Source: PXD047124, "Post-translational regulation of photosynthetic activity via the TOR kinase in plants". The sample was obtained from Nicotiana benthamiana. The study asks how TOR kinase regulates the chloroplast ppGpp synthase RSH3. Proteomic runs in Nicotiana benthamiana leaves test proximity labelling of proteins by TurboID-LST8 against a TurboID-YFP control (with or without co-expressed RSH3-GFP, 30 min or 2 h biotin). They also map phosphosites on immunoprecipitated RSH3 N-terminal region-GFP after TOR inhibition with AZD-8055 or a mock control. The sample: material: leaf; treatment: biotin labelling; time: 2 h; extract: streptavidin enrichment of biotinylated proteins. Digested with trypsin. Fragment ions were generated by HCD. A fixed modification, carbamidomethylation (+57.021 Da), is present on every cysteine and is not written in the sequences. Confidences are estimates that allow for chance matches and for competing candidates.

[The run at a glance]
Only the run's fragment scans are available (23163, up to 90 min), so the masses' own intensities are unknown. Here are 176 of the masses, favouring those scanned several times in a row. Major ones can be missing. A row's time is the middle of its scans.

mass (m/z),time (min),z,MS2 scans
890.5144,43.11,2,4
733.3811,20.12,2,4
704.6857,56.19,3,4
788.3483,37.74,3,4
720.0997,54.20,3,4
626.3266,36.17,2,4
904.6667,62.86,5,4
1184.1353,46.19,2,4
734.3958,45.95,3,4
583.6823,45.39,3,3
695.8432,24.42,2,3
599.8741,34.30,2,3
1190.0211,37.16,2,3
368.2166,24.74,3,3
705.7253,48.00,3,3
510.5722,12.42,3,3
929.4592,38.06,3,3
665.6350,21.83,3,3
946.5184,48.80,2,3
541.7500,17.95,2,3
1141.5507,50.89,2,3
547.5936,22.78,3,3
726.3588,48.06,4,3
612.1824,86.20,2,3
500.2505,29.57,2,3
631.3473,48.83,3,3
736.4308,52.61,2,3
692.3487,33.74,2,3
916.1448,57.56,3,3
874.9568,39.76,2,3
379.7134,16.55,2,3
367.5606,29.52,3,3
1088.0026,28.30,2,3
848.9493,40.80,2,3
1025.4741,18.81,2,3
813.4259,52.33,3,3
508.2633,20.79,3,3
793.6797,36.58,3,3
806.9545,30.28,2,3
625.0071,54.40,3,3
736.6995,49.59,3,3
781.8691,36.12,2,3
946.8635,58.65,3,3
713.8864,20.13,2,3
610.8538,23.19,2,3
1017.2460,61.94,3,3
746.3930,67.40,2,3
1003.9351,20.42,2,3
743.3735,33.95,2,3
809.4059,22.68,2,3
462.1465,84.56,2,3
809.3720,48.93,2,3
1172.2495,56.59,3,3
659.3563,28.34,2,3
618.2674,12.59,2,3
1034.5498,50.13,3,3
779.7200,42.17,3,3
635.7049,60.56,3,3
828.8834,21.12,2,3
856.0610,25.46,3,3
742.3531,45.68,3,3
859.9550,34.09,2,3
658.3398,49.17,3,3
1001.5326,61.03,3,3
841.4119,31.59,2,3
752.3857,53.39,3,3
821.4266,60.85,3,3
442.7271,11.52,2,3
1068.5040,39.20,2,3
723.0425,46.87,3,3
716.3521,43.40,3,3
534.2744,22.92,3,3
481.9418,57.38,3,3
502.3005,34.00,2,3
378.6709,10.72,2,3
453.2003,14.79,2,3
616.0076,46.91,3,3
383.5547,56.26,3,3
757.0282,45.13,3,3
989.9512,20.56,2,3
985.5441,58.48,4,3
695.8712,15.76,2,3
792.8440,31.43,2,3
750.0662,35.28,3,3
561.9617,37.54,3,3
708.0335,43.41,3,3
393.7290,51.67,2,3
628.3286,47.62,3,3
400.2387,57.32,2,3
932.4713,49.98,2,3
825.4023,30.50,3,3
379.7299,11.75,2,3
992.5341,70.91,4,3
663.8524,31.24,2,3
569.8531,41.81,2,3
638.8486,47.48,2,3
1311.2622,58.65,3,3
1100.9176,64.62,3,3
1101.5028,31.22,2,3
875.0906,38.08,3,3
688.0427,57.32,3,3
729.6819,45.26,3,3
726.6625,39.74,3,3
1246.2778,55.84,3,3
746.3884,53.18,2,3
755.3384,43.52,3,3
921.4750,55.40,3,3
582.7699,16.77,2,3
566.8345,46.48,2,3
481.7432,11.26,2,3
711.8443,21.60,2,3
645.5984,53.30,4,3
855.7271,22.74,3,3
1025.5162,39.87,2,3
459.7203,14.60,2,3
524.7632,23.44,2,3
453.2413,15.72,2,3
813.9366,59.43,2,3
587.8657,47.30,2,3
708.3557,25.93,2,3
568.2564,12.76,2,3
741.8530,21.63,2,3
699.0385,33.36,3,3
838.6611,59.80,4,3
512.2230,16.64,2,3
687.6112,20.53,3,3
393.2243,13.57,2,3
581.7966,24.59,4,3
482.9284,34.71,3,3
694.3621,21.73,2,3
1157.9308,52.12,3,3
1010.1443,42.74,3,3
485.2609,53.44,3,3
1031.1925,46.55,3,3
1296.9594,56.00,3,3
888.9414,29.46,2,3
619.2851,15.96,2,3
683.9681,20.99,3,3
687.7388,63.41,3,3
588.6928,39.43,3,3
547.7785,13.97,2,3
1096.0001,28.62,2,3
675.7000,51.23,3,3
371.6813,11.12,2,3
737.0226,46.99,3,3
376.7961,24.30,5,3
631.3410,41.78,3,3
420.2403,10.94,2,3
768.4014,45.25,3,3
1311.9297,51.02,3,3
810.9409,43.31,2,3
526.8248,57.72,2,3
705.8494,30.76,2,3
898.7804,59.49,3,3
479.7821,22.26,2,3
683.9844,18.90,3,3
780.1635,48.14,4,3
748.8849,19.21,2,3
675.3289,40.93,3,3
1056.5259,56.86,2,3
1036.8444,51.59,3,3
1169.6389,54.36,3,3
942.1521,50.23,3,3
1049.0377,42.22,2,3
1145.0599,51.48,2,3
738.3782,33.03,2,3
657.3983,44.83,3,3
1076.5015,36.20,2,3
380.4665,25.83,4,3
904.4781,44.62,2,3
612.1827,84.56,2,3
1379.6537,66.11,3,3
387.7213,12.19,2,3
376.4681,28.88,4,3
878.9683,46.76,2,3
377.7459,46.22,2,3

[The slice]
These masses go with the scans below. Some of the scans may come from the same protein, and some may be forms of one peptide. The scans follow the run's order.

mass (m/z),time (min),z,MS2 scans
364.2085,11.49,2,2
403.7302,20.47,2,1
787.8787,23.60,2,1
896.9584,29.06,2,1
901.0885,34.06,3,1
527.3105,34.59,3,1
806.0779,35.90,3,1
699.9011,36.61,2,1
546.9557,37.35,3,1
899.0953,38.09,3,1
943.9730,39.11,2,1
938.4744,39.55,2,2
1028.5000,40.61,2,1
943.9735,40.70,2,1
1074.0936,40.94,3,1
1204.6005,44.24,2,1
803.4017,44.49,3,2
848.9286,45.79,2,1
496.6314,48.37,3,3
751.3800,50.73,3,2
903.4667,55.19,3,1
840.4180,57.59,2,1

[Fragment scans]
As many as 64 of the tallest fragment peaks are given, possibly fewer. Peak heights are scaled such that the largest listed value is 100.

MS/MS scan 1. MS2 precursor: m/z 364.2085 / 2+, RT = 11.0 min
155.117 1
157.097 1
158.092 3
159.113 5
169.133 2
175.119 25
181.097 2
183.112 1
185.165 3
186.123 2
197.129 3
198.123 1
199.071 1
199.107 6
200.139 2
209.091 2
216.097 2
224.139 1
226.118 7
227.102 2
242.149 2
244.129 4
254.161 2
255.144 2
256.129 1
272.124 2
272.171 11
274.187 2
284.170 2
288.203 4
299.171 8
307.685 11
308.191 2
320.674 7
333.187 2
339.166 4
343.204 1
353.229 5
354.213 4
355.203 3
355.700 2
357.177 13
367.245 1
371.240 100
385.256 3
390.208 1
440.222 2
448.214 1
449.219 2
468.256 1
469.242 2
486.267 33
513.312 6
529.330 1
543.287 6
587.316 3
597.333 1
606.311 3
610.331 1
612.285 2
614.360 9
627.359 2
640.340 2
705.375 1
Proposed sequence: GIADPVR (prob. 0.60); else none of these (prob. 0.40)
Fragment ions: 158.092 -> y1-NH3, 169.133 -> int(PV-CO), 175.119 -> y1, 197.129 -> int(PV), 224.139 -> b3-H2O, 242.149 -> b3, 274.187 -> y2, 339.166 -> b4-H2O, 353.229 -> y3-H2O, 354.213 -> y3-NH3, 355.203 -> precursor-H2O++, 357.177 -> b4, 371.240 -> y3, 468.256 -> y4-H2O, 469.242 -> y4-NH3, 486.267 -> y4

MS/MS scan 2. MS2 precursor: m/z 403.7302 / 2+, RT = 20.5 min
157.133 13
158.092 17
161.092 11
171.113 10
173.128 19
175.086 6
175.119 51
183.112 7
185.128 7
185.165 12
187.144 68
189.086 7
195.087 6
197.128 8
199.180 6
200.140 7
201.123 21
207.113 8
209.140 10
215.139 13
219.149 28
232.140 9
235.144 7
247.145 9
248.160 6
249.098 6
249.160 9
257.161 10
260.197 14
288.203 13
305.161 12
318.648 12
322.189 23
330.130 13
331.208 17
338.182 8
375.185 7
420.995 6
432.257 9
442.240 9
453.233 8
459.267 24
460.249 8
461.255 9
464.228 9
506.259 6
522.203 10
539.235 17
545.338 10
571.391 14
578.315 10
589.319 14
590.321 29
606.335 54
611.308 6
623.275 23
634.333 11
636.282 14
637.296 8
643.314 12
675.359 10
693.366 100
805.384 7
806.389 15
Proposed sequence: ISFQVGR (prob. 0.95)
Source protein: Uncharacterized protein LOC104217607 (LOC104217607, A0A1U7VDS0, Nicotiana sylvestris)
Fragment ions: 158.092 -> y1-NH3, 173.128 -> a2, 175.119 -> y1, 183.112 -> b2-H2O, 201.123 -> b2, 232.140 -> y2, 331.208 -> y3, 338.182 -> y6-H2O++, 442.240 -> y4-NH3, 459.267 -> y4, 606.335 -> y5, 675.359 -> y6-H2O, 693.366 -> y6

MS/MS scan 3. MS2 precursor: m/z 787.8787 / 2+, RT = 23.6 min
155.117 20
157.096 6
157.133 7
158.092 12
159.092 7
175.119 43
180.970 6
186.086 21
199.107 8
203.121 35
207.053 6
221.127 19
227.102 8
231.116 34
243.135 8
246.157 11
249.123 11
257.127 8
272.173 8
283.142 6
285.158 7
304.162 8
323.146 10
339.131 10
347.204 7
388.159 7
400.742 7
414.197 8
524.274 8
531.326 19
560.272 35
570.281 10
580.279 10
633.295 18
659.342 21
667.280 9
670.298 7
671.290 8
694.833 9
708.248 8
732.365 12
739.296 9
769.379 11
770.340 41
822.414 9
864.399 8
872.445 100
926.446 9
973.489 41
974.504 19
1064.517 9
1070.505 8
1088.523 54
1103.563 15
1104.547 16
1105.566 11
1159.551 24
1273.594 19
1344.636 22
Proposed sequence: VMANADTPEDALTAR (prob. 0.99)
Source protein: Pyruvate, phosphate dikinase (LOC104229459, A0A1U7X0K9, Nicotiana sylvestris)
Fragment ions: 158.092 -> y1-NH3, 175.119 -> y1, 186.086 -> int(AN), 199.107 -> int(TP), 203.121 -> a2, 227.102 -> int(PE), 231.116 -> b2, 246.157 -> y2, 347.204 -> y3, 531.326 -> y5, 580.279 -> y11++, 872.445 -> y8, 973.489 -> y9, 1070.505 -> y10-H2O, 1088.523 -> y10, 1159.551 -> y11, 1273.594 -> y12, 1344.636 -> y13

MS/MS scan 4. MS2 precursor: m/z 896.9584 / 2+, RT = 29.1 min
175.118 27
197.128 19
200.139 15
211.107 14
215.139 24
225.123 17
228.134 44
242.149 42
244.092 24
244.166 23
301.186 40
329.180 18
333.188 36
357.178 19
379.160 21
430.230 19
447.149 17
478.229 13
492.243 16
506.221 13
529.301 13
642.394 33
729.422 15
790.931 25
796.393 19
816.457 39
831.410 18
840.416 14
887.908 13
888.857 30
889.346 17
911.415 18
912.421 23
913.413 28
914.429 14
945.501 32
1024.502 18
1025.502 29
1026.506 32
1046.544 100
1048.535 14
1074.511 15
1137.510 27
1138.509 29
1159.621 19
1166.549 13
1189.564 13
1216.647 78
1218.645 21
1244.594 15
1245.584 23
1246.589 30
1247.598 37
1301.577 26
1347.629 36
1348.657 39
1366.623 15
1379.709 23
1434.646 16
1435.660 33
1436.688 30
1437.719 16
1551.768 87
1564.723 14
Proposed sequence: IQN[Deamidated]GYGLTESSPVISAR (prob. 0.98)
Source protein: Probable acyl-activating enzyme 16, chloroplastic (LOC104241251, A0A1U7XQY9, Nicotiana sylvestris)
Fragment ions: 175.118 -> y1, 225.123 -> b2-NH3, 242.149 -> b2, 329.180 -> a3, 333.188 -> y3, 357.178 -> b3, 642.394 -> y6, 729.422 -> y7, 816.457 -> y8, 831.410 -> y16-H2O++, 840.416 -> y16++, 945.501 -> y9, 1046.544 -> y10, 1159.621 -> y11, 1216.647 -> y12, 1347.629 -> b13, 1379.709 -> y13, 1551.768 -> y15

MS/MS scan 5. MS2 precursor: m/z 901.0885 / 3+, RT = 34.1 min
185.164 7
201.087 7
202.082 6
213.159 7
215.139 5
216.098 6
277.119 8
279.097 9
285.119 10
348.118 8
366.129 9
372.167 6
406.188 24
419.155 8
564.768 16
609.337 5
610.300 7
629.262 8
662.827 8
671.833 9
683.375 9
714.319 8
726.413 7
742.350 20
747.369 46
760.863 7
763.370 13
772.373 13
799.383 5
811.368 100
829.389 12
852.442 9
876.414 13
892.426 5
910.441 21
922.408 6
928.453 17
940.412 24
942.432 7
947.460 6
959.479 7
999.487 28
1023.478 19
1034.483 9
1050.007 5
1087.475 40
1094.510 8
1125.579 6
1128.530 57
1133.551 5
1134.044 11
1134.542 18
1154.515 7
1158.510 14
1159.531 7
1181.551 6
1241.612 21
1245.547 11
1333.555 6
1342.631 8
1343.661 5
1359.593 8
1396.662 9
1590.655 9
Proposed sequence: AYHEQLSVAEITNSAFEPSSM[Oxidation]M[Oxidation]VK (prob. 0.99)
Source protein: Tubulin alpha chain (TUA6, A0A0S0N5Y9, Nicotiana benthamiana)
Fragment ions: 201.087 -> int(AE), 202.082 -> int(NS), 215.139 -> int(IT), 216.098 -> int(TN), 277.119 -> int(FE), 372.167 -> b3, 406.188 -> y7++, 419.155 -> int(PSSM[Oxidation]), 564.768 -> b10++, 629.262 -> b5, 662.827 -> b12-H2O++, 671.833 -> b12++, 714.319 -> y6, 742.350 -> b6, 747.369 -> y7-CH4SO, 763.370 -> b14-H2O++, 772.373 -> b14++, 799.383 -> b15-NH3++, 811.368 -> y7, 829.389 -> b7, 876.414 -> y8-CH4SO, 910.441 -> b8-H2O, 922.408 -> y8-H2O, 928.453 -> b8, 940.412 -> y8, 999.487 -> b9, 1023.478 -> y9-CH4SO, 1087.475 -> y9, 1094.510 -> y10-CH4SO, 1128.530 -> b10, 1158.510 -> y10, 1181.551 -> y11-CH4SO, 1241.612 -> b11, 1245.547 -> y11, 1359.593 -> y12

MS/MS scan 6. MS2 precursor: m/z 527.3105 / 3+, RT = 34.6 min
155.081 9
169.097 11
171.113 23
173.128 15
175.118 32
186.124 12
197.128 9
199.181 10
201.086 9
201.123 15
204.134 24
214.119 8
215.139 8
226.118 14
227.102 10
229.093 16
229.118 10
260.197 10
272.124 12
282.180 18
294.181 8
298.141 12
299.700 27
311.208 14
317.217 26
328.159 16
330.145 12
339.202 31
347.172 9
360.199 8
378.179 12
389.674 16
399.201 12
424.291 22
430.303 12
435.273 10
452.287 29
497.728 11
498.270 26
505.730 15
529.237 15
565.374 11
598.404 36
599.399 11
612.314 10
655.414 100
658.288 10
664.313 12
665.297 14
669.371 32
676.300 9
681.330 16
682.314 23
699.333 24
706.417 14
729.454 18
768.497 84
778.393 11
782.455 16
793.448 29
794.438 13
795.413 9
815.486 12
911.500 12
Proposed sequence: AVNNVNSIIGPALIGK (prob. 0.99)
Source protein: phosphopyruvate hydratase (LOC104215959, A0A1U7VQN7, Nicotiana sylvestris)
Fragment ions: 171.113 -> b2, 186.124 -> y2-H2O, 204.134 -> y2, 226.118 -> int(GPA), 282.180 -> int(PAL), 299.700 -> y6++, 317.217 -> y3, 328.159 -> int(VNN), 339.202 -> int(IGPA), 399.201 -> b4, 430.303 -> y4, 452.287 -> int(PALIG), 498.270 -> b5, 598.404 -> y6, 612.314 -> b6, 655.414 -> y7, 681.330 -> b7-H2O, 682.314 -> b7-NH3, 699.333 -> b7, 768.497 -> y8, 795.413 -> b8-NH3
Further peaks fit a co-eluting peptide: AAELAYFLR (2+, m/z 527.29): 175.118 -> y1, 272.124 -> b3, 435.273 -> y3, 669.371 -> y5, 782.455 -> y6, 911.500 -> y7

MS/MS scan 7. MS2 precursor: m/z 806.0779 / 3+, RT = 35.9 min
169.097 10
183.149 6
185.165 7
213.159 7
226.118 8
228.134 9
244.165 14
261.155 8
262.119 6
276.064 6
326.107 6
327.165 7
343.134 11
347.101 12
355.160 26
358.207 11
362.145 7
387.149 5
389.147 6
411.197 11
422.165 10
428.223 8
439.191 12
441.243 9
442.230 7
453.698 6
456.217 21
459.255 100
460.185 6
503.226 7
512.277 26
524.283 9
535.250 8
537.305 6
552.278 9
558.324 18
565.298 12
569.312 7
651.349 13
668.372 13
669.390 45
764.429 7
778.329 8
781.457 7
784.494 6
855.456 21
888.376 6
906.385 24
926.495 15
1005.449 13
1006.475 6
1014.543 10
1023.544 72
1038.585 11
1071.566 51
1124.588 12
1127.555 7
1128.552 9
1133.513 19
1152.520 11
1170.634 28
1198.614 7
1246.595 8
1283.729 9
Proposed sequence: LTTEM[Oxidation]GEQVQIVGDDLLVTNPK (prob. 0.99)
Source protein: phosphopyruvate hydratase (LOC104215959, A0A1U7VQN7, Nicotiana sylvestris)
Fragment ions: 244.165 -> y2, 358.207 -> y3, 387.149 -> int(VGDD), 441.243 -> y4-H2O, 442.230 -> y4-NH3, 459.255 -> y4, 558.324 -> y5, 778.329 -> b7, 784.494 -> y7, 888.376 -> b8-H2O, 906.385 -> b8, 1005.449 -> b9, 1014.543 -> y9, 1071.566 -> y10, 1133.513 -> b10, 1170.634 -> y11, 1246.595 -> b11, 1283.729 -> y12

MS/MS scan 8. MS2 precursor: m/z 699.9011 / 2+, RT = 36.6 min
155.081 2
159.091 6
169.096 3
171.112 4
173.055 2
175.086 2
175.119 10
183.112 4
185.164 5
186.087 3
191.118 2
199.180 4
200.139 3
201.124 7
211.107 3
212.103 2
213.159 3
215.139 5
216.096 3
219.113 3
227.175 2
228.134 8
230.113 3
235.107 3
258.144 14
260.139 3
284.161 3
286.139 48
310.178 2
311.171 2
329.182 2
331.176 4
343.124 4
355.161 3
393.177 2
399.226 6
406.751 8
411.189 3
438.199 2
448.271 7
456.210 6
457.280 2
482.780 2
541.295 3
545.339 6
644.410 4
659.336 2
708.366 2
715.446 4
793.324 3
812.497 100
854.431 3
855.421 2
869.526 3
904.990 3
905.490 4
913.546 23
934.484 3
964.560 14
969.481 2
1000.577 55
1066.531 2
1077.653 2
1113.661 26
Proposed sequence: DGILSTPAVSAVIR (prob. 0.99)
Source protein: phosphoglucomutase (alpha-D-glucose-1,6-bisphosphate-dependent) (LOC104232687, A0A1U7X081, Nicotiana sylvestris)
Fragment ions: 169.096 -> int(PA), 171.112 -> int(GI), 173.055 -> b2, 175.119 -> y1, 183.112 -> int(LS-H2O), 185.164 -> int(VI-CO), 199.180 -> int(IL-CO), 201.124 -> int(LS), 213.159 -> int(VI), 227.175 -> int(IL), 258.144 -> a3, 286.139 -> b3, 329.182 -> int(AVSA), 399.226 -> b4, 406.751 -> y8++, 448.271 -> y9-H2O++, 457.280 -> y9++, 545.339 -> y5, 644.410 -> y6, 715.446 -> y7, 812.497 -> y8, 913.546 -> y9, 1000.577 -> y10, 1113.661 -> y11

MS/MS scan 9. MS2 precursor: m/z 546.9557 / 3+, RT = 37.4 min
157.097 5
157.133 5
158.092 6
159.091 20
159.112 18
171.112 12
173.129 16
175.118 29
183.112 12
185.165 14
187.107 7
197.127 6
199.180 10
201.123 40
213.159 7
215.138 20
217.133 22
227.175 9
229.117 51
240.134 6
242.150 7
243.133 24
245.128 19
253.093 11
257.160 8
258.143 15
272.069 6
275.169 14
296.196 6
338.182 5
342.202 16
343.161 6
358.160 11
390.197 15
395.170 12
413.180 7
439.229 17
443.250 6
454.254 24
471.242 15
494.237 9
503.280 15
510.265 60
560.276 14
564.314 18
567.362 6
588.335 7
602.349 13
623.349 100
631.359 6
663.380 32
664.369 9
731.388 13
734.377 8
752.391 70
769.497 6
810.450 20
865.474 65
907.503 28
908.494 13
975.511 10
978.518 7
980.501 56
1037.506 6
Proposed sequence: GILQHDPFEVLDQK (prob. 0.90)
Source protein: Pyruvate, phosphate dikinase (LOC104229459, A0A1U7X0K9, Nicotiana sylvestris)
Fragment ions: 171.112 -> b2, 257.160 -> y2-H2O, 258.143 -> y2-NH3, 275.169 -> y2, 390.197 -> y3, 503.280 -> y4, 560.276 -> b10-NH3++, 602.349 -> y5, 731.388 -> y6, 975.511 -> y8, 1037.506 -> b9

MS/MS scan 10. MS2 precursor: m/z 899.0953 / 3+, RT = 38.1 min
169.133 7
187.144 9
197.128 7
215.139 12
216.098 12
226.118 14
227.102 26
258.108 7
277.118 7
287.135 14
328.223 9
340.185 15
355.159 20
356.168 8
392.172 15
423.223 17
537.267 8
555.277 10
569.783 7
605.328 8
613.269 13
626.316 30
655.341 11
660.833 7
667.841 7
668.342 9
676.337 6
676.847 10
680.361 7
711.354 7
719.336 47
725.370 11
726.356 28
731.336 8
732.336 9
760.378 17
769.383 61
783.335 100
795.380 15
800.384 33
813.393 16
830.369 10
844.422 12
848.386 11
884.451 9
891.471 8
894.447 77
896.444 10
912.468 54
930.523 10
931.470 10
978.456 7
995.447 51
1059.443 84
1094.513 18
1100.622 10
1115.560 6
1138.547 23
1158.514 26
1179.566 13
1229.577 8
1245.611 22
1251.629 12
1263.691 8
Proposed sequence: AFHEQLSVPEITNAVFEPSSM[Oxidation]M[Oxidation]AK (prob. 0.99)
Source protein: a variant or close relative of Tubulin alpha chain (TUA6, A0A0S0N5Y9, Nicotiana benthamiana)
Fragment ions: 169.133 -> int(VP-CO), 187.144 -> int(IT-CO), 197.128 -> int(VP), 215.139 -> int(IT), 216.098 -> int(TN), 227.102 -> int(PE), 258.108 -> int(EQ), 277.118 -> int(FE), 287.135 -> int(TNA), 340.185 -> int(PEI), 356.168 -> b3, 392.172 -> y7++, 555.277 -> int(PEITN), 569.783 -> b10++, 613.269 -> b5, 626.316 -> b11++, 667.841 -> b12-H2O++, 668.342 -> b12-NH3++, 676.847 -> b12++, 719.336 -> y7-CH4SO, 726.356 -> b6, 760.378 -> b14-H2O++, 769.383 -> b14++, 783.335 -> y7, 795.380 -> b7-H2O, 813.393 -> b7, 848.386 -> y8-CH4SO, 894.447 -> b8-H2O, 912.468 -> b8, 995.447 -> y9-CH4SO, 1059.443 -> y9, 1094.513 -> y10-CH4SO, 1138.547 -> b10, 1158.514 -> y10, 1229.577 -> y11, 1251.629 -> b11

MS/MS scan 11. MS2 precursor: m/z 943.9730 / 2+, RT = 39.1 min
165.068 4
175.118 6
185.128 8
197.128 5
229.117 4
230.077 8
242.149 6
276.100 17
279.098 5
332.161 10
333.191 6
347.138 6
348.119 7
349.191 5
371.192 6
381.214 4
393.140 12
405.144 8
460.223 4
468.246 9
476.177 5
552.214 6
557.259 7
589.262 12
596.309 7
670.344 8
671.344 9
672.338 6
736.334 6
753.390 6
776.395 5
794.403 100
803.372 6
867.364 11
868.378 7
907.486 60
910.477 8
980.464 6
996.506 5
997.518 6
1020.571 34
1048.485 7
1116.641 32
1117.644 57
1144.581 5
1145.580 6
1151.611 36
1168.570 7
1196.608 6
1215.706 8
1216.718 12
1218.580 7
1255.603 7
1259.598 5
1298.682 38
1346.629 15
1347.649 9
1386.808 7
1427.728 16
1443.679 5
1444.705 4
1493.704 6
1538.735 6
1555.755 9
Proposed sequence: LAM[Oxidation]QEFMILPTGASSFK (prob. 0.99)
Source protein: phosphopyruvate hydratase (LOC104215959, A0A1U7VQN7, Nicotiana sylvestris)
Fragment ions: 185.128 -> b2, 276.100 -> int(M[Oxidation]Q), 332.161 -> b3, 347.138 -> int(AM[Oxidation]Q), 381.214 -> y3, 405.144 -> int(M[Oxidation]QE), 460.223 -> b4, 468.246 -> y4, 476.177 -> int(AM[Oxidation]QE), 552.214 -> int(M[Oxidation]QEF), 589.262 -> b5, 596.309 -> y6, 672.338 -> b6-CH4SO, 736.334 -> b6, 776.395 -> y8-H2O, 794.403 -> y8, 803.372 -> b7-CH4SO, 867.364 -> b7, 907.486 -> y9, 980.464 -> b8, 1020.571 -> y10, 1151.611 -> y11, 1298.682 -> y12, 1427.728 -> y13, 1538.735 -> y14-NH3

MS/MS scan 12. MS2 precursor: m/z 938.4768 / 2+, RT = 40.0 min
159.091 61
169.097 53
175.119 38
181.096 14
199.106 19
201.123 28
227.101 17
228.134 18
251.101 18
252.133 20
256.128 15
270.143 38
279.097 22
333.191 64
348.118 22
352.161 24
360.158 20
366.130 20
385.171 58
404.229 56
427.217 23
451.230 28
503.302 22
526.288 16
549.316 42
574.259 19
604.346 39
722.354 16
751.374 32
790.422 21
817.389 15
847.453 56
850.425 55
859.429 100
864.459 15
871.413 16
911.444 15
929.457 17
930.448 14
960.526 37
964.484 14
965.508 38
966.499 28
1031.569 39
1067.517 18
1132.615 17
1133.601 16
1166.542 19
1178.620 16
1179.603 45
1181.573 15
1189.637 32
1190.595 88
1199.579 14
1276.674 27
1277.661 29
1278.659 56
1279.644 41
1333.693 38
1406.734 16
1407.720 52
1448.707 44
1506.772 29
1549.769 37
Proposed sequence: GNPTVEVDVTLSN[Deamidated]GVFAR (prob. 0.98)
Source protein: phosphopyruvate hydratase (LOC104215959, A0A1U7VQN7, Nicotiana sylvestris)
Fragment ions: 175.119 -> y1, 352.161 -> b4-H2O, 427.217 -> int(PTVE), 451.230 -> b5-H2O, 526.288 -> int(PTVEV), 549.316 -> y5, 751.374 -> y7, 864.459 -> y8, 911.444 -> b9, 929.457 -> precursor-H2O++, 965.508 -> y9, 1179.603 -> y11, 1278.659 -> y12, 1407.720 -> y13, 1506.772 -> y14

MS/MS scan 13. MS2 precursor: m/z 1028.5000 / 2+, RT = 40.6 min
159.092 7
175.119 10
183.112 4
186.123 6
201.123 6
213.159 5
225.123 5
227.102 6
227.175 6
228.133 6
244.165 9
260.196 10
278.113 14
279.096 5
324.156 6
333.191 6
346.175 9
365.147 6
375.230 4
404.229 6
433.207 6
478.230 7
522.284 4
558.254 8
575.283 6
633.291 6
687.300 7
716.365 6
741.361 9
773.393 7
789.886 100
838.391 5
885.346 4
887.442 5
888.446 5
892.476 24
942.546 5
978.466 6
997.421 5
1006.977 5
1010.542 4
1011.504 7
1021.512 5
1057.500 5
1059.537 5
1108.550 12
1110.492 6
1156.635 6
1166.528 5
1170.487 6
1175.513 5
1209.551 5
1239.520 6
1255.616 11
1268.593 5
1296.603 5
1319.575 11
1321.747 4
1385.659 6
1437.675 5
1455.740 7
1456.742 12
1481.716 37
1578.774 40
Proposed sequence: LSYNPPEFSEPSSVFDIK (prob. 0.99)
Source protein: Acyl-coenzyme A oxidase (LOC104232031, A0A1U7X921, Nicotiana sylvestris)
Fragment ions: 183.112 -> b2-H2O, 201.123 -> b2, 227.102 -> int(PE), 260.196 -> y2, 278.113 -> int(YN), 324.156 -> int(PPE), 346.175 -> b3-H2O, 365.147 -> int(SYN), 478.230 -> b4, 558.254 -> b5-NH3, 575.283 -> b5, 633.291 -> int(PSSVFD), 687.300 -> int(PPEFSE), 741.361 -> y13++, 789.886 -> y14++, 838.391 -> y15-NH3++, 892.476 -> y8, 1021.512 -> y9, 1108.550 -> y10, 1255.616 -> y11, 1481.716 -> y13, 1578.774 -> y14

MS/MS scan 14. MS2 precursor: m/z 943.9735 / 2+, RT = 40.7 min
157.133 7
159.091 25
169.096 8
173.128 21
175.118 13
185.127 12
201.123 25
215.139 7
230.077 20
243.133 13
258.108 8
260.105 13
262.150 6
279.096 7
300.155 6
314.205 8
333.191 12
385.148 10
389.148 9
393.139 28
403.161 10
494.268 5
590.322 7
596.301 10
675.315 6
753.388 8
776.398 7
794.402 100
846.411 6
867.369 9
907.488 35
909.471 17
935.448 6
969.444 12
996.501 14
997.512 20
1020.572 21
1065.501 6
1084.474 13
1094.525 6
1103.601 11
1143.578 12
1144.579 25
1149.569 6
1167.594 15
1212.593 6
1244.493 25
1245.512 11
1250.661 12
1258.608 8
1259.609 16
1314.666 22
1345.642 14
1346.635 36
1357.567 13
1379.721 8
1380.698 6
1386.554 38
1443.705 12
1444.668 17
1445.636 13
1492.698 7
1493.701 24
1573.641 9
Same precursor as scan 11, but 2 min later. A modification may sit on another residue here, which would move the fragments between the two sites. Shared peaks include scan 11's b2, b7, y6, y8, y9 and y10.
Proposed sequence: LAMQEFM[Oxidation]ILPTGASSFK (prob. 0.99)
Source protein: phosphopyruvate hydratase (LOC104215959, A0A1U7VQN7, Nicotiana sylvestris)
Fragment ions: 157.133 -> a2, 185.127 -> b2, 389.148 -> int(MQE), 596.301 -> y6, 776.398 -> y8-H2O, 794.402 -> y8, 867.369 -> b7, 907.488 -> y9, 935.448 -> precursor-NH3++, 1020.572 -> y10, 1103.601 -> y11-CH4SO, 1167.594 -> y11, 1314.666 -> y12, 1379.721 -> y13-CH4SO, 1443.705 -> y13

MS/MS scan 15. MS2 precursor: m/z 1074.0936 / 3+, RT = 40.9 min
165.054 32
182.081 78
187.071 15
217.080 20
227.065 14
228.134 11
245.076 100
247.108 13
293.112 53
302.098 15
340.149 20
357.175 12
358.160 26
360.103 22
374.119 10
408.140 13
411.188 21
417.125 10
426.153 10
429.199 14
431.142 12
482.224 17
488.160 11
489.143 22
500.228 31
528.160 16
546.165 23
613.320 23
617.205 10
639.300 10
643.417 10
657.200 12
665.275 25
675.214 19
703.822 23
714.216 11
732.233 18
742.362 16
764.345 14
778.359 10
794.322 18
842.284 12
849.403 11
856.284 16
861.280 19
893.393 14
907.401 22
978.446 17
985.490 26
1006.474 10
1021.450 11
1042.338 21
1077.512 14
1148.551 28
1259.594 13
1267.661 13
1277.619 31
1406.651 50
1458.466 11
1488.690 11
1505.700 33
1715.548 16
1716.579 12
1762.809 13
Proposed sequence: EDLAALEKDYEEVGAEGDDEGEGEDEDEY (prob. 0.99)
Source protein: Tubulin alpha chain (TUA6, A0A0S0N5Y9, Nicotiana benthamiana)
Fragment ions: 182.081 -> y1, 187.071 -> int(EG), 217.080 -> a2, 227.065 -> b2-H2O, 228.134 -> int(VGA), 245.076 -> b2, 293.112 -> y2-H2O, 302.098 -> int(EGD), 340.149 -> b3-H2O, 357.175 -> int(EVGA), 358.160 -> b3, 360.103 -> int(DDE), 374.119 -> int(EDE), 408.140 -> y3-H2O, 411.188 -> b4-H2O, 417.125 -> int(EGDD), 426.153 -> y3, 429.199 -> b4, 431.142 -> int(DEGE), 482.224 -> b5-H2O, 489.143 -> int(EDED), 500.228 -> b5, 613.320 -> b6, 639.300 -> b11++, 703.822 -> b12++, 742.362 -> b7, 856.284 -> y7, 985.490 -> b9, 1042.338 -> y9, 1148.551 -> b10, 1259.594 -> b11-H2O, 1406.651 -> b12, 1458.466 -> y13, 1488.690 -> b13-NH3, 1505.700 -> b13, 1715.548 -> y16, 1762.809 -> b16

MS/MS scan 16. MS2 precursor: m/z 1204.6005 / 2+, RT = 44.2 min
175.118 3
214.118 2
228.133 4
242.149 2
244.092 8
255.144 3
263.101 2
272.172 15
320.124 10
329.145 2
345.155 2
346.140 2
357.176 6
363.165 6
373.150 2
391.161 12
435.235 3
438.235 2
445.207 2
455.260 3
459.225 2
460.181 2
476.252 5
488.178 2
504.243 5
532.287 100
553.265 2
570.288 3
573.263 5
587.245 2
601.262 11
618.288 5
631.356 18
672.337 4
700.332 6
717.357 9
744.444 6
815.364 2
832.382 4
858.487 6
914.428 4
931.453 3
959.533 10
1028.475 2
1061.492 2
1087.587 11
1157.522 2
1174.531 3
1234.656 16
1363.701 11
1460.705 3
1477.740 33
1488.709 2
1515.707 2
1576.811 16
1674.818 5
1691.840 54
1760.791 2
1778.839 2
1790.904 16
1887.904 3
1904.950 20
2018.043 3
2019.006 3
Proposed sequence: FDGALNVDVNEFQTNLVPYPR (prob. 0.99)
Source protein: Tubulin alpha chain (TUA6, A0A0S0N5Y9, Nicotiana benthamiana)
Fragment ions: 175.118 -> y1, 214.118 -> int(NV), 228.133 -> int(LN), 242.149 -> int(GAL), 244.092 -> int(NE), 255.144 -> y2-NH3, 263.101 -> b2, 272.172 -> y2, 320.124 -> b3, 329.145 -> int(NVD), 357.176 -> int(DGAL), 363.165 -> a4, 373.150 -> b4-H2O, 391.161 -> b4, 435.235 -> y3, 476.252 -> a5, 504.243 -> b5, 532.287 -> y4, 601.262 -> b6-NH3, 618.288 -> b6, 631.356 -> y5, 700.332 -> b7-NH3, 717.357 -> b7, 744.444 -> y6, 815.364 -> b8-NH3, 832.382 -> b8, 858.487 -> y7, 914.428 -> b9-NH3, 931.453 -> b9, 959.533 -> y8, 1028.475 -> b10-NH3, 1087.587 -> y9, 1174.531 -> b11, 1234.656 -> y10, 1363.701 -> y11, 1460.705 -> y12-NH3, 1477.740 -> y12, 1576.811 -> y13, 1674.818 -> y14-NH3, 1691.840 -> y14, 1790.904 -> y15, 1904.950 -> y16, 2018.043 -> y17

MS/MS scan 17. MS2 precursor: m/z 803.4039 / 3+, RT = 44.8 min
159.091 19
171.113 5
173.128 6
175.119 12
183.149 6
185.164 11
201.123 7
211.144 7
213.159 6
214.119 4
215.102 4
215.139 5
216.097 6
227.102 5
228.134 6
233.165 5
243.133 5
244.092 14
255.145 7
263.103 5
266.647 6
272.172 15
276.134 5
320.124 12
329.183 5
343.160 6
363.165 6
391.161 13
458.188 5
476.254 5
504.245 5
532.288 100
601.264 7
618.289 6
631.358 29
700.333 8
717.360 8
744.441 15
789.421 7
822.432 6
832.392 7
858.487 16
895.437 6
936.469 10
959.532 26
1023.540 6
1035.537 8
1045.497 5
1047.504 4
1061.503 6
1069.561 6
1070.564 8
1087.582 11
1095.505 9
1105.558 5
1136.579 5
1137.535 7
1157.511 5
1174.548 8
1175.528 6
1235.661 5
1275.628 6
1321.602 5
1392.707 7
The same neutral mass as scan 16, at another charge. Shared peaks include that scan's y1, y2, y4, y5, y6, y7, y8 and y9.
Proposed sequence: FDGALNVDVNEFQTNLVPYPR (prob. 0.99)
Source protein: Tubulin alpha chain (TUA6, A0A0S0N5Y9, Nicotiana benthamiana)
Fragment ions: 175.119 -> y1, 185.164 -> int(LV-CO), 213.159 -> int(LV), 214.119 -> int(NV), 215.102 -> int(VD), 216.097 -> int(TN), 228.134 -> int(LN), 244.092 -> int(NE), 255.145 -> y2-NH3, 263.103 -> b2, 266.647 -> y4++, 272.172 -> y2, 276.134 -> int(FQ), 320.124 -> b3, 329.183 -> int(TNL), 343.160 -> int(VNE), 363.165 -> a4, 391.161 -> b4, 458.188 -> int(DVNE), 476.254 -> a5, 504.245 -> b5, 532.288 -> y4, 601.264 -> b6-NH3, 618.289 -> b6, 631.358 -> y5, 700.333 -> b7-NH3, 717.360 -> b7, 744.441 -> y6, 832.392 -> b8, 858.487 -> y7, 959.532 -> y8, 1045.497 -> b10, 1070.564 -> y9-NH3, 1087.582 -> y9, 1157.511 -> b11-NH3, 1174.548 -> b11, 1321.602 -> b12

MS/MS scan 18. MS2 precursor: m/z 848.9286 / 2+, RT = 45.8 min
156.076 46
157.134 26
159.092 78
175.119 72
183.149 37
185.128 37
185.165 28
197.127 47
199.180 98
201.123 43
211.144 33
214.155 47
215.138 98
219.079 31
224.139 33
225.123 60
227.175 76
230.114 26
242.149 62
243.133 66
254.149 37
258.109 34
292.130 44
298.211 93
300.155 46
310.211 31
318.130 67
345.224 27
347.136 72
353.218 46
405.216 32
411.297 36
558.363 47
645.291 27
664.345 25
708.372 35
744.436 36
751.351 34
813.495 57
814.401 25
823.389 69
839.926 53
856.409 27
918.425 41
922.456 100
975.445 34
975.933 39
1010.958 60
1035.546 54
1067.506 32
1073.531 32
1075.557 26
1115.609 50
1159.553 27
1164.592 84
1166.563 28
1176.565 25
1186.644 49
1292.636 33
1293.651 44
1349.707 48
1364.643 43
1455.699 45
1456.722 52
Proposed sequence: QLYQEIVDFSEGLR (prob. 0.99)
Source protein: Probable acyl-activating enzyme 16, chloroplastic (LOC104241251, A0A1U7XQY9, Nicotiana sylvestris)
Fragment ions: 175.119 -> y1, 214.155 -> a2, 224.139 -> b2-H2O, 225.123 -> b2-NH3, 242.149 -> b2, 300.155 -> int(EGL), 345.224 -> y3, 405.216 -> b3, 645.291 -> b5-NH3, 708.372 -> y6, 823.389 -> y7, 839.926 -> precursor-H2O++, 922.456 -> y8, 1035.546 -> y9, 1164.592 -> y10, 1292.636 -> y11, 1293.651 -> y11 isotope, 1455.699 -> y12
Further peaks fit a co-eluting peptide: M[Oxidation]AQYAEELWGLLQK (2+, m/z 848.42): 219.079 -> b2, 347.136 -> b3, 558.363 -> y5, 744.436 -> y6, 1115.609 -> y9, 1186.644 -> y10, 1349.707 -> y11

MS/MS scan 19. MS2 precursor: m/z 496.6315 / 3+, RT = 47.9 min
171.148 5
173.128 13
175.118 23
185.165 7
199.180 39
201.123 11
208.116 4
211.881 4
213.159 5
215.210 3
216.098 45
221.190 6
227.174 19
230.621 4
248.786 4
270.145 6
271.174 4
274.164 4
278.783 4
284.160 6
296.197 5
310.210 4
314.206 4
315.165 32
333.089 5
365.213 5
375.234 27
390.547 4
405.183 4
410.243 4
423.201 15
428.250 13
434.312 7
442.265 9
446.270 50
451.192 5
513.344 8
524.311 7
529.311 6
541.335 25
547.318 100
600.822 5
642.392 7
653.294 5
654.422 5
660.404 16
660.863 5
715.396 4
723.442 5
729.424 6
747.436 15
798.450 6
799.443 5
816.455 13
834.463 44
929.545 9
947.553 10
Proposed sequence: LISQVISSLTASLR (prob. 0.99)
Source protein: Tubulin alpha chain (TUA6, A0A0S0N5Y9, Nicotiana benthamiana)
Fragment ions: 173.128 -> int(IS-CO), 175.118 -> y1, 185.165 -> int(VI-CO), 199.180 -> a2, 201.123 -> int(IS), 213.159 -> int(VI), 216.098 -> int(SQ), 227.174 -> b2, 271.174 -> y2-NH3, 274.164 -> y5++, 296.197 -> b3-H2O, 314.206 -> b3, 315.165 -> int(SQV), 365.213 -> y7-H2O++, 375.234 -> y3, 428.250 -> int(ISQV), 442.265 -> b4, 446.270 -> y4, 524.311 -> b5-NH3, 529.311 -> y5-H2O, 541.335 -> b5, 547.318 -> y5, 642.392 -> y6-H2O, 654.422 -> b6, 660.404 -> y6, 723.442 -> b7-H2O, 729.424 -> y7-H2O, 747.436 -> y7, 816.455 -> y8-H2O, 834.463 -> y8, 929.545 -> y9-H2O, 947.553 -> y9

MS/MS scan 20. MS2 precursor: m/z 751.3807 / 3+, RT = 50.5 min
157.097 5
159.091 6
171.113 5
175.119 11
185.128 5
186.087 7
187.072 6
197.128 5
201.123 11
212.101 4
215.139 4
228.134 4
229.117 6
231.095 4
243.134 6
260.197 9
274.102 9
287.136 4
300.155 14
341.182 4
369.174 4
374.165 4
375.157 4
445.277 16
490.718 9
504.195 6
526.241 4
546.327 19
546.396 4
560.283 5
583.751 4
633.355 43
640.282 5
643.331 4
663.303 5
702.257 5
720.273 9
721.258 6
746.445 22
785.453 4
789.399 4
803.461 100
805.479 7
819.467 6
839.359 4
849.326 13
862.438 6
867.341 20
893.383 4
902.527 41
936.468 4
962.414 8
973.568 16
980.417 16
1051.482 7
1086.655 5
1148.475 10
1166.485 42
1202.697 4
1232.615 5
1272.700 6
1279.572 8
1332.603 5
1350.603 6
Proposed sequence: SGETEDTFIADLAVGLSTGQIK (prob. 0.99)
Source protein: phosphopyruvate hydratase (LOC104215959, A0A1U7VQN7, Nicotiana sylvestris)
Fragment ions: 157.097 -> int(VG), 171.113 -> int(AV), 185.128 -> int(IA), 186.087 -> int(GQ), 187.072 -> int(GE), 201.123 -> int(LS), 228.134 -> int(AVG), 229.117 -> int(DL), 260.197 -> y2, 274.102 -> b3, 287.136 -> int(TGQ), 300.155 -> int(IAD), 374.165 -> int(STGQ), 375.157 -> b4, 445.277 -> y4, 504.195 -> b5, 546.327 -> y5, 633.355 -> y6, 702.257 -> b7-H2O, 720.273 -> b7, 746.445 -> y7, 785.453 -> y8-H2O, 803.461 -> y8, 849.326 -> b8-H2O, 867.341 -> b8, 902.527 -> y9, 962.414 -> b9-H2O, 973.568 -> y10, 980.417 -> b9, 1086.655 -> y11, 1148.475 -> b11-H2O, 1166.485 -> b11, 1272.700 -> y13, 1279.572 -> b12, 1332.603 -> b13-H2O, 1350.603 -> b13

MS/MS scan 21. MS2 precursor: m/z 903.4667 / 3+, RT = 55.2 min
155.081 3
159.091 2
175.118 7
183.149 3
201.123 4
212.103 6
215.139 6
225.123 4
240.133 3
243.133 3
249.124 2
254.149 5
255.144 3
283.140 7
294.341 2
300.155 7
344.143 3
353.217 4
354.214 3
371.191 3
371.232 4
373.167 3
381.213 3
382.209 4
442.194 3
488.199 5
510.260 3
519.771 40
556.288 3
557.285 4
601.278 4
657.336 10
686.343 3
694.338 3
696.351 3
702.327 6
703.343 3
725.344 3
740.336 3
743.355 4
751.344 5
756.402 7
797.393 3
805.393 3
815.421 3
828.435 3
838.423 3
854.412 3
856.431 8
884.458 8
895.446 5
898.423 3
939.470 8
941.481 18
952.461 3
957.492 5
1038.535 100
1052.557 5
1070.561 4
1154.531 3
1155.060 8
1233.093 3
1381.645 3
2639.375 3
Proposed sequence: AALDSIDGITIGSLDDIPGGAVTSFFR (prob. 0.99)
Source protein: Protein LOW PSII ACCUMULATION 3, chloroplastic (LOC104216462, A0A1U7VEL9, Nicotiana sylvestris)
Fragment ions: 155.081 -> int(PG), 175.118 -> y1, 201.123 -> int(SI), 212.103 -> int(PGG), 215.139 -> int(IT), 283.140 -> int(PGGA), 300.155 -> int(ALD), 344.143 -> int(LDD), 371.191 -> b4, 382.209 -> int(PGGAV), 519.771 -> y10++, 556.288 -> y4, 657.336 -> y5, 686.343 -> b7, 725.344 -> b8-H2O, 743.355 -> b8, 756.402 -> y6, 838.423 -> b9-H2O, 856.431 -> b9, 884.458 -> y8, 939.470 -> b10-H2O, 941.481 -> y9, 957.492 -> b10, 1038.535 -> y10, 1052.557 -> b11-H2O, 1070.561 -> b11

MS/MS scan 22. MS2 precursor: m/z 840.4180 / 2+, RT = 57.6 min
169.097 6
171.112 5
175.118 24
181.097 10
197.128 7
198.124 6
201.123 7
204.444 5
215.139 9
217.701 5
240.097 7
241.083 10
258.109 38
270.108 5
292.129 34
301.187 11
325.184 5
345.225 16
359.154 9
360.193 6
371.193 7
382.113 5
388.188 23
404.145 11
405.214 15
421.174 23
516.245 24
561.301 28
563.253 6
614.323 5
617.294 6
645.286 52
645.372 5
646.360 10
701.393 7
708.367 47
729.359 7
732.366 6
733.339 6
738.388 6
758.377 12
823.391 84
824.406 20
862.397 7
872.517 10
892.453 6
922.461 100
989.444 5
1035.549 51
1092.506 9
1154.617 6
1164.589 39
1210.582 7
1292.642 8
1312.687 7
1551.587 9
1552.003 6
Relative to scan 18, this peptide measures about 17.02 Da lighter. Recurring here: scan 18's y1, y3, y6, y7, y8, y9, y10 and y11. Moved by the same mass: that scan's b3 to 388.188.
Proposed sequence: [Gln->pyro-Glu]-QLYQEIVDFSEGLR (prob. 0.99)
Source protein: Probable acyl-activating enzyme 16, chloroplastic (LOC104241251, A0A1U7XQY9, Nicotiana sylvestris)
Fragment ions: 171.112 -> int(GL), 175.118 -> y1, 197.128 -> a2, 240.097 -> int(QE-H2O), 258.109 -> int(QE), 292.129 -> int(YQ), 345.225 -> y3, 360.193 -> a3, 371.193 -> int(QEI), 388.188 -> b3, 405.214 -> int(LYQ), 421.174 -> int(YQE), 516.245 -> b4, 561.301 -> y5, 617.294 -> a5, 645.286 -> b5, 708.367 -> y6, 758.377 -> b6, 823.391 -> y7, 922.461 -> y8, 1035.549 -> y9, 1164.589 -> y10, 1292.642 -> y11

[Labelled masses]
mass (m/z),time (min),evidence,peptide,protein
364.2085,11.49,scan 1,GIADPVR (uncertain),-
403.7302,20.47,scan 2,ISFQVGR,Uncharacterized protein LOC104217607 (A0A1U7VDS0)
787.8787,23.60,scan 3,VMANADTPEDALTAR,"Pyruvate, phosphate dikinase (A0A1U7X0K9)"
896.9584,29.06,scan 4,IQN[Deamidated]GYGLTESSPVISAR,"Probable acyl-activating enzyme 16, chloroplastic (A0A1U7XQY9)"
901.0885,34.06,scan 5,AYHEQLSVAEITNSAFEPSSM[Oxidation]M[Oxidation]VK,TUA6
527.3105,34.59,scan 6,AVNNVNSIIGPALIGK,phosphopyruvate hydratase (A0A1U7VQN7)
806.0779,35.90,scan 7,LTTEM[Oxidation]GEQVQIVGDDLLVTNPK,phosphopyruvate hydratase (A0A1U7VQN7)
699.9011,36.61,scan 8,DGILSTPAVSAVIR,"phosphoglucomutase (alpha-D-glucose-1,6-bisphosphate-dependent) (A0A1U7X081)"
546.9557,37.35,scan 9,GILQHDPFEVLDQK,"Pyruvate, phosphate dikinase (A0A1U7X0K9)"
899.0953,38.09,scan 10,AFHEQLSVPEITNAVFEPSSM[Oxidation]M[Oxidation]AK,a variant or close relative of TUA6
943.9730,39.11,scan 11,LAM[Oxidation]QEFMILPTGASSFK,phosphopyruvate hydratase (A0A1U7VQN7)
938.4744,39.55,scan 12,GNPTVEVDVTLSN[Deamidated]GVFAR,phosphopyruvate hydratase (A0A1U7VQN7)
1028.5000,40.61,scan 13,LSYNPPEFSEPSSVFDIK,Acyl-coenzyme A oxidase (A0A1U7X921)
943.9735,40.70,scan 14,LAMQEFM[Oxidation]ILPTGASSFK,phosphopyruvate hydratase (A0A1U7VQN7)
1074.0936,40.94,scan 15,EDLAALEKDYEEVGAEGDDEGEGEDEDEY,TUA6
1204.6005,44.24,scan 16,FDGALNVDVNEFQTNLVPYPR,TUA6
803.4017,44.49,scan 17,FDGALNVDVNEFQTNLVPYPR,TUA6
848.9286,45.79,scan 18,QLYQEIVDFSEGLR,"Probable acyl-activating enzyme 16, chloroplastic (A0A1U7XQY9)"
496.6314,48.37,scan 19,LISQVISSLTASLR,TUA6
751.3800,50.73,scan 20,SGETEDTFIADLAVGLSTGQIK,phosphopyruvate hydratase (A0A1U7VQN7)
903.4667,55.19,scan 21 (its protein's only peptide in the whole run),AALDSIDGITIGSLDDIPGGAVTSFFR,"Protein LOW PSII ACCUMULATION 3, chloroplastic (A0A1U7VEL9) (rests on one peptide)"
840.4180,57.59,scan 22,[Gln->pyro-Glu]-QLYQEIVDFSEGLR,"Probable acyl-activating enzyme 16, chloroplastic (A0A1U7XQY9)"

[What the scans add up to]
- Scans 3 and 9: 2 peptides of Pyruvate, phosphate dikinase (LOC104229459, A0A1U7X0K9, Nicotiana sylvestris). These scans cover residues 624-638 and 883-896 of its 961 residues.
- Scans 4, 18 and 22: 2 peptides of Probable acyl-activating enzyme 16, chloroplastic (LOC104241251, A0A1U7XQY9, Nicotiana sylvestris). These scans cover residues 116-129 and 479-495 of its 724 residues.
- Scans 5, 10, 15, 16, 17 and 19: 5 peptides of Tubulin alpha chain (TUA6, A0A0S0N5Y9, Nicotiana benthamiana) or of its close relatives.
- Scans 6, 7, 11, 12, 14 and 20: 5 peptides of phosphopyruvate hydratase (LOC104215959, A0A1U7VQN7, Nicotiana sylvestris). These scans cover residues 17-34, 66-81, 168-184, 314-335 and 382-403 of its 444 residues.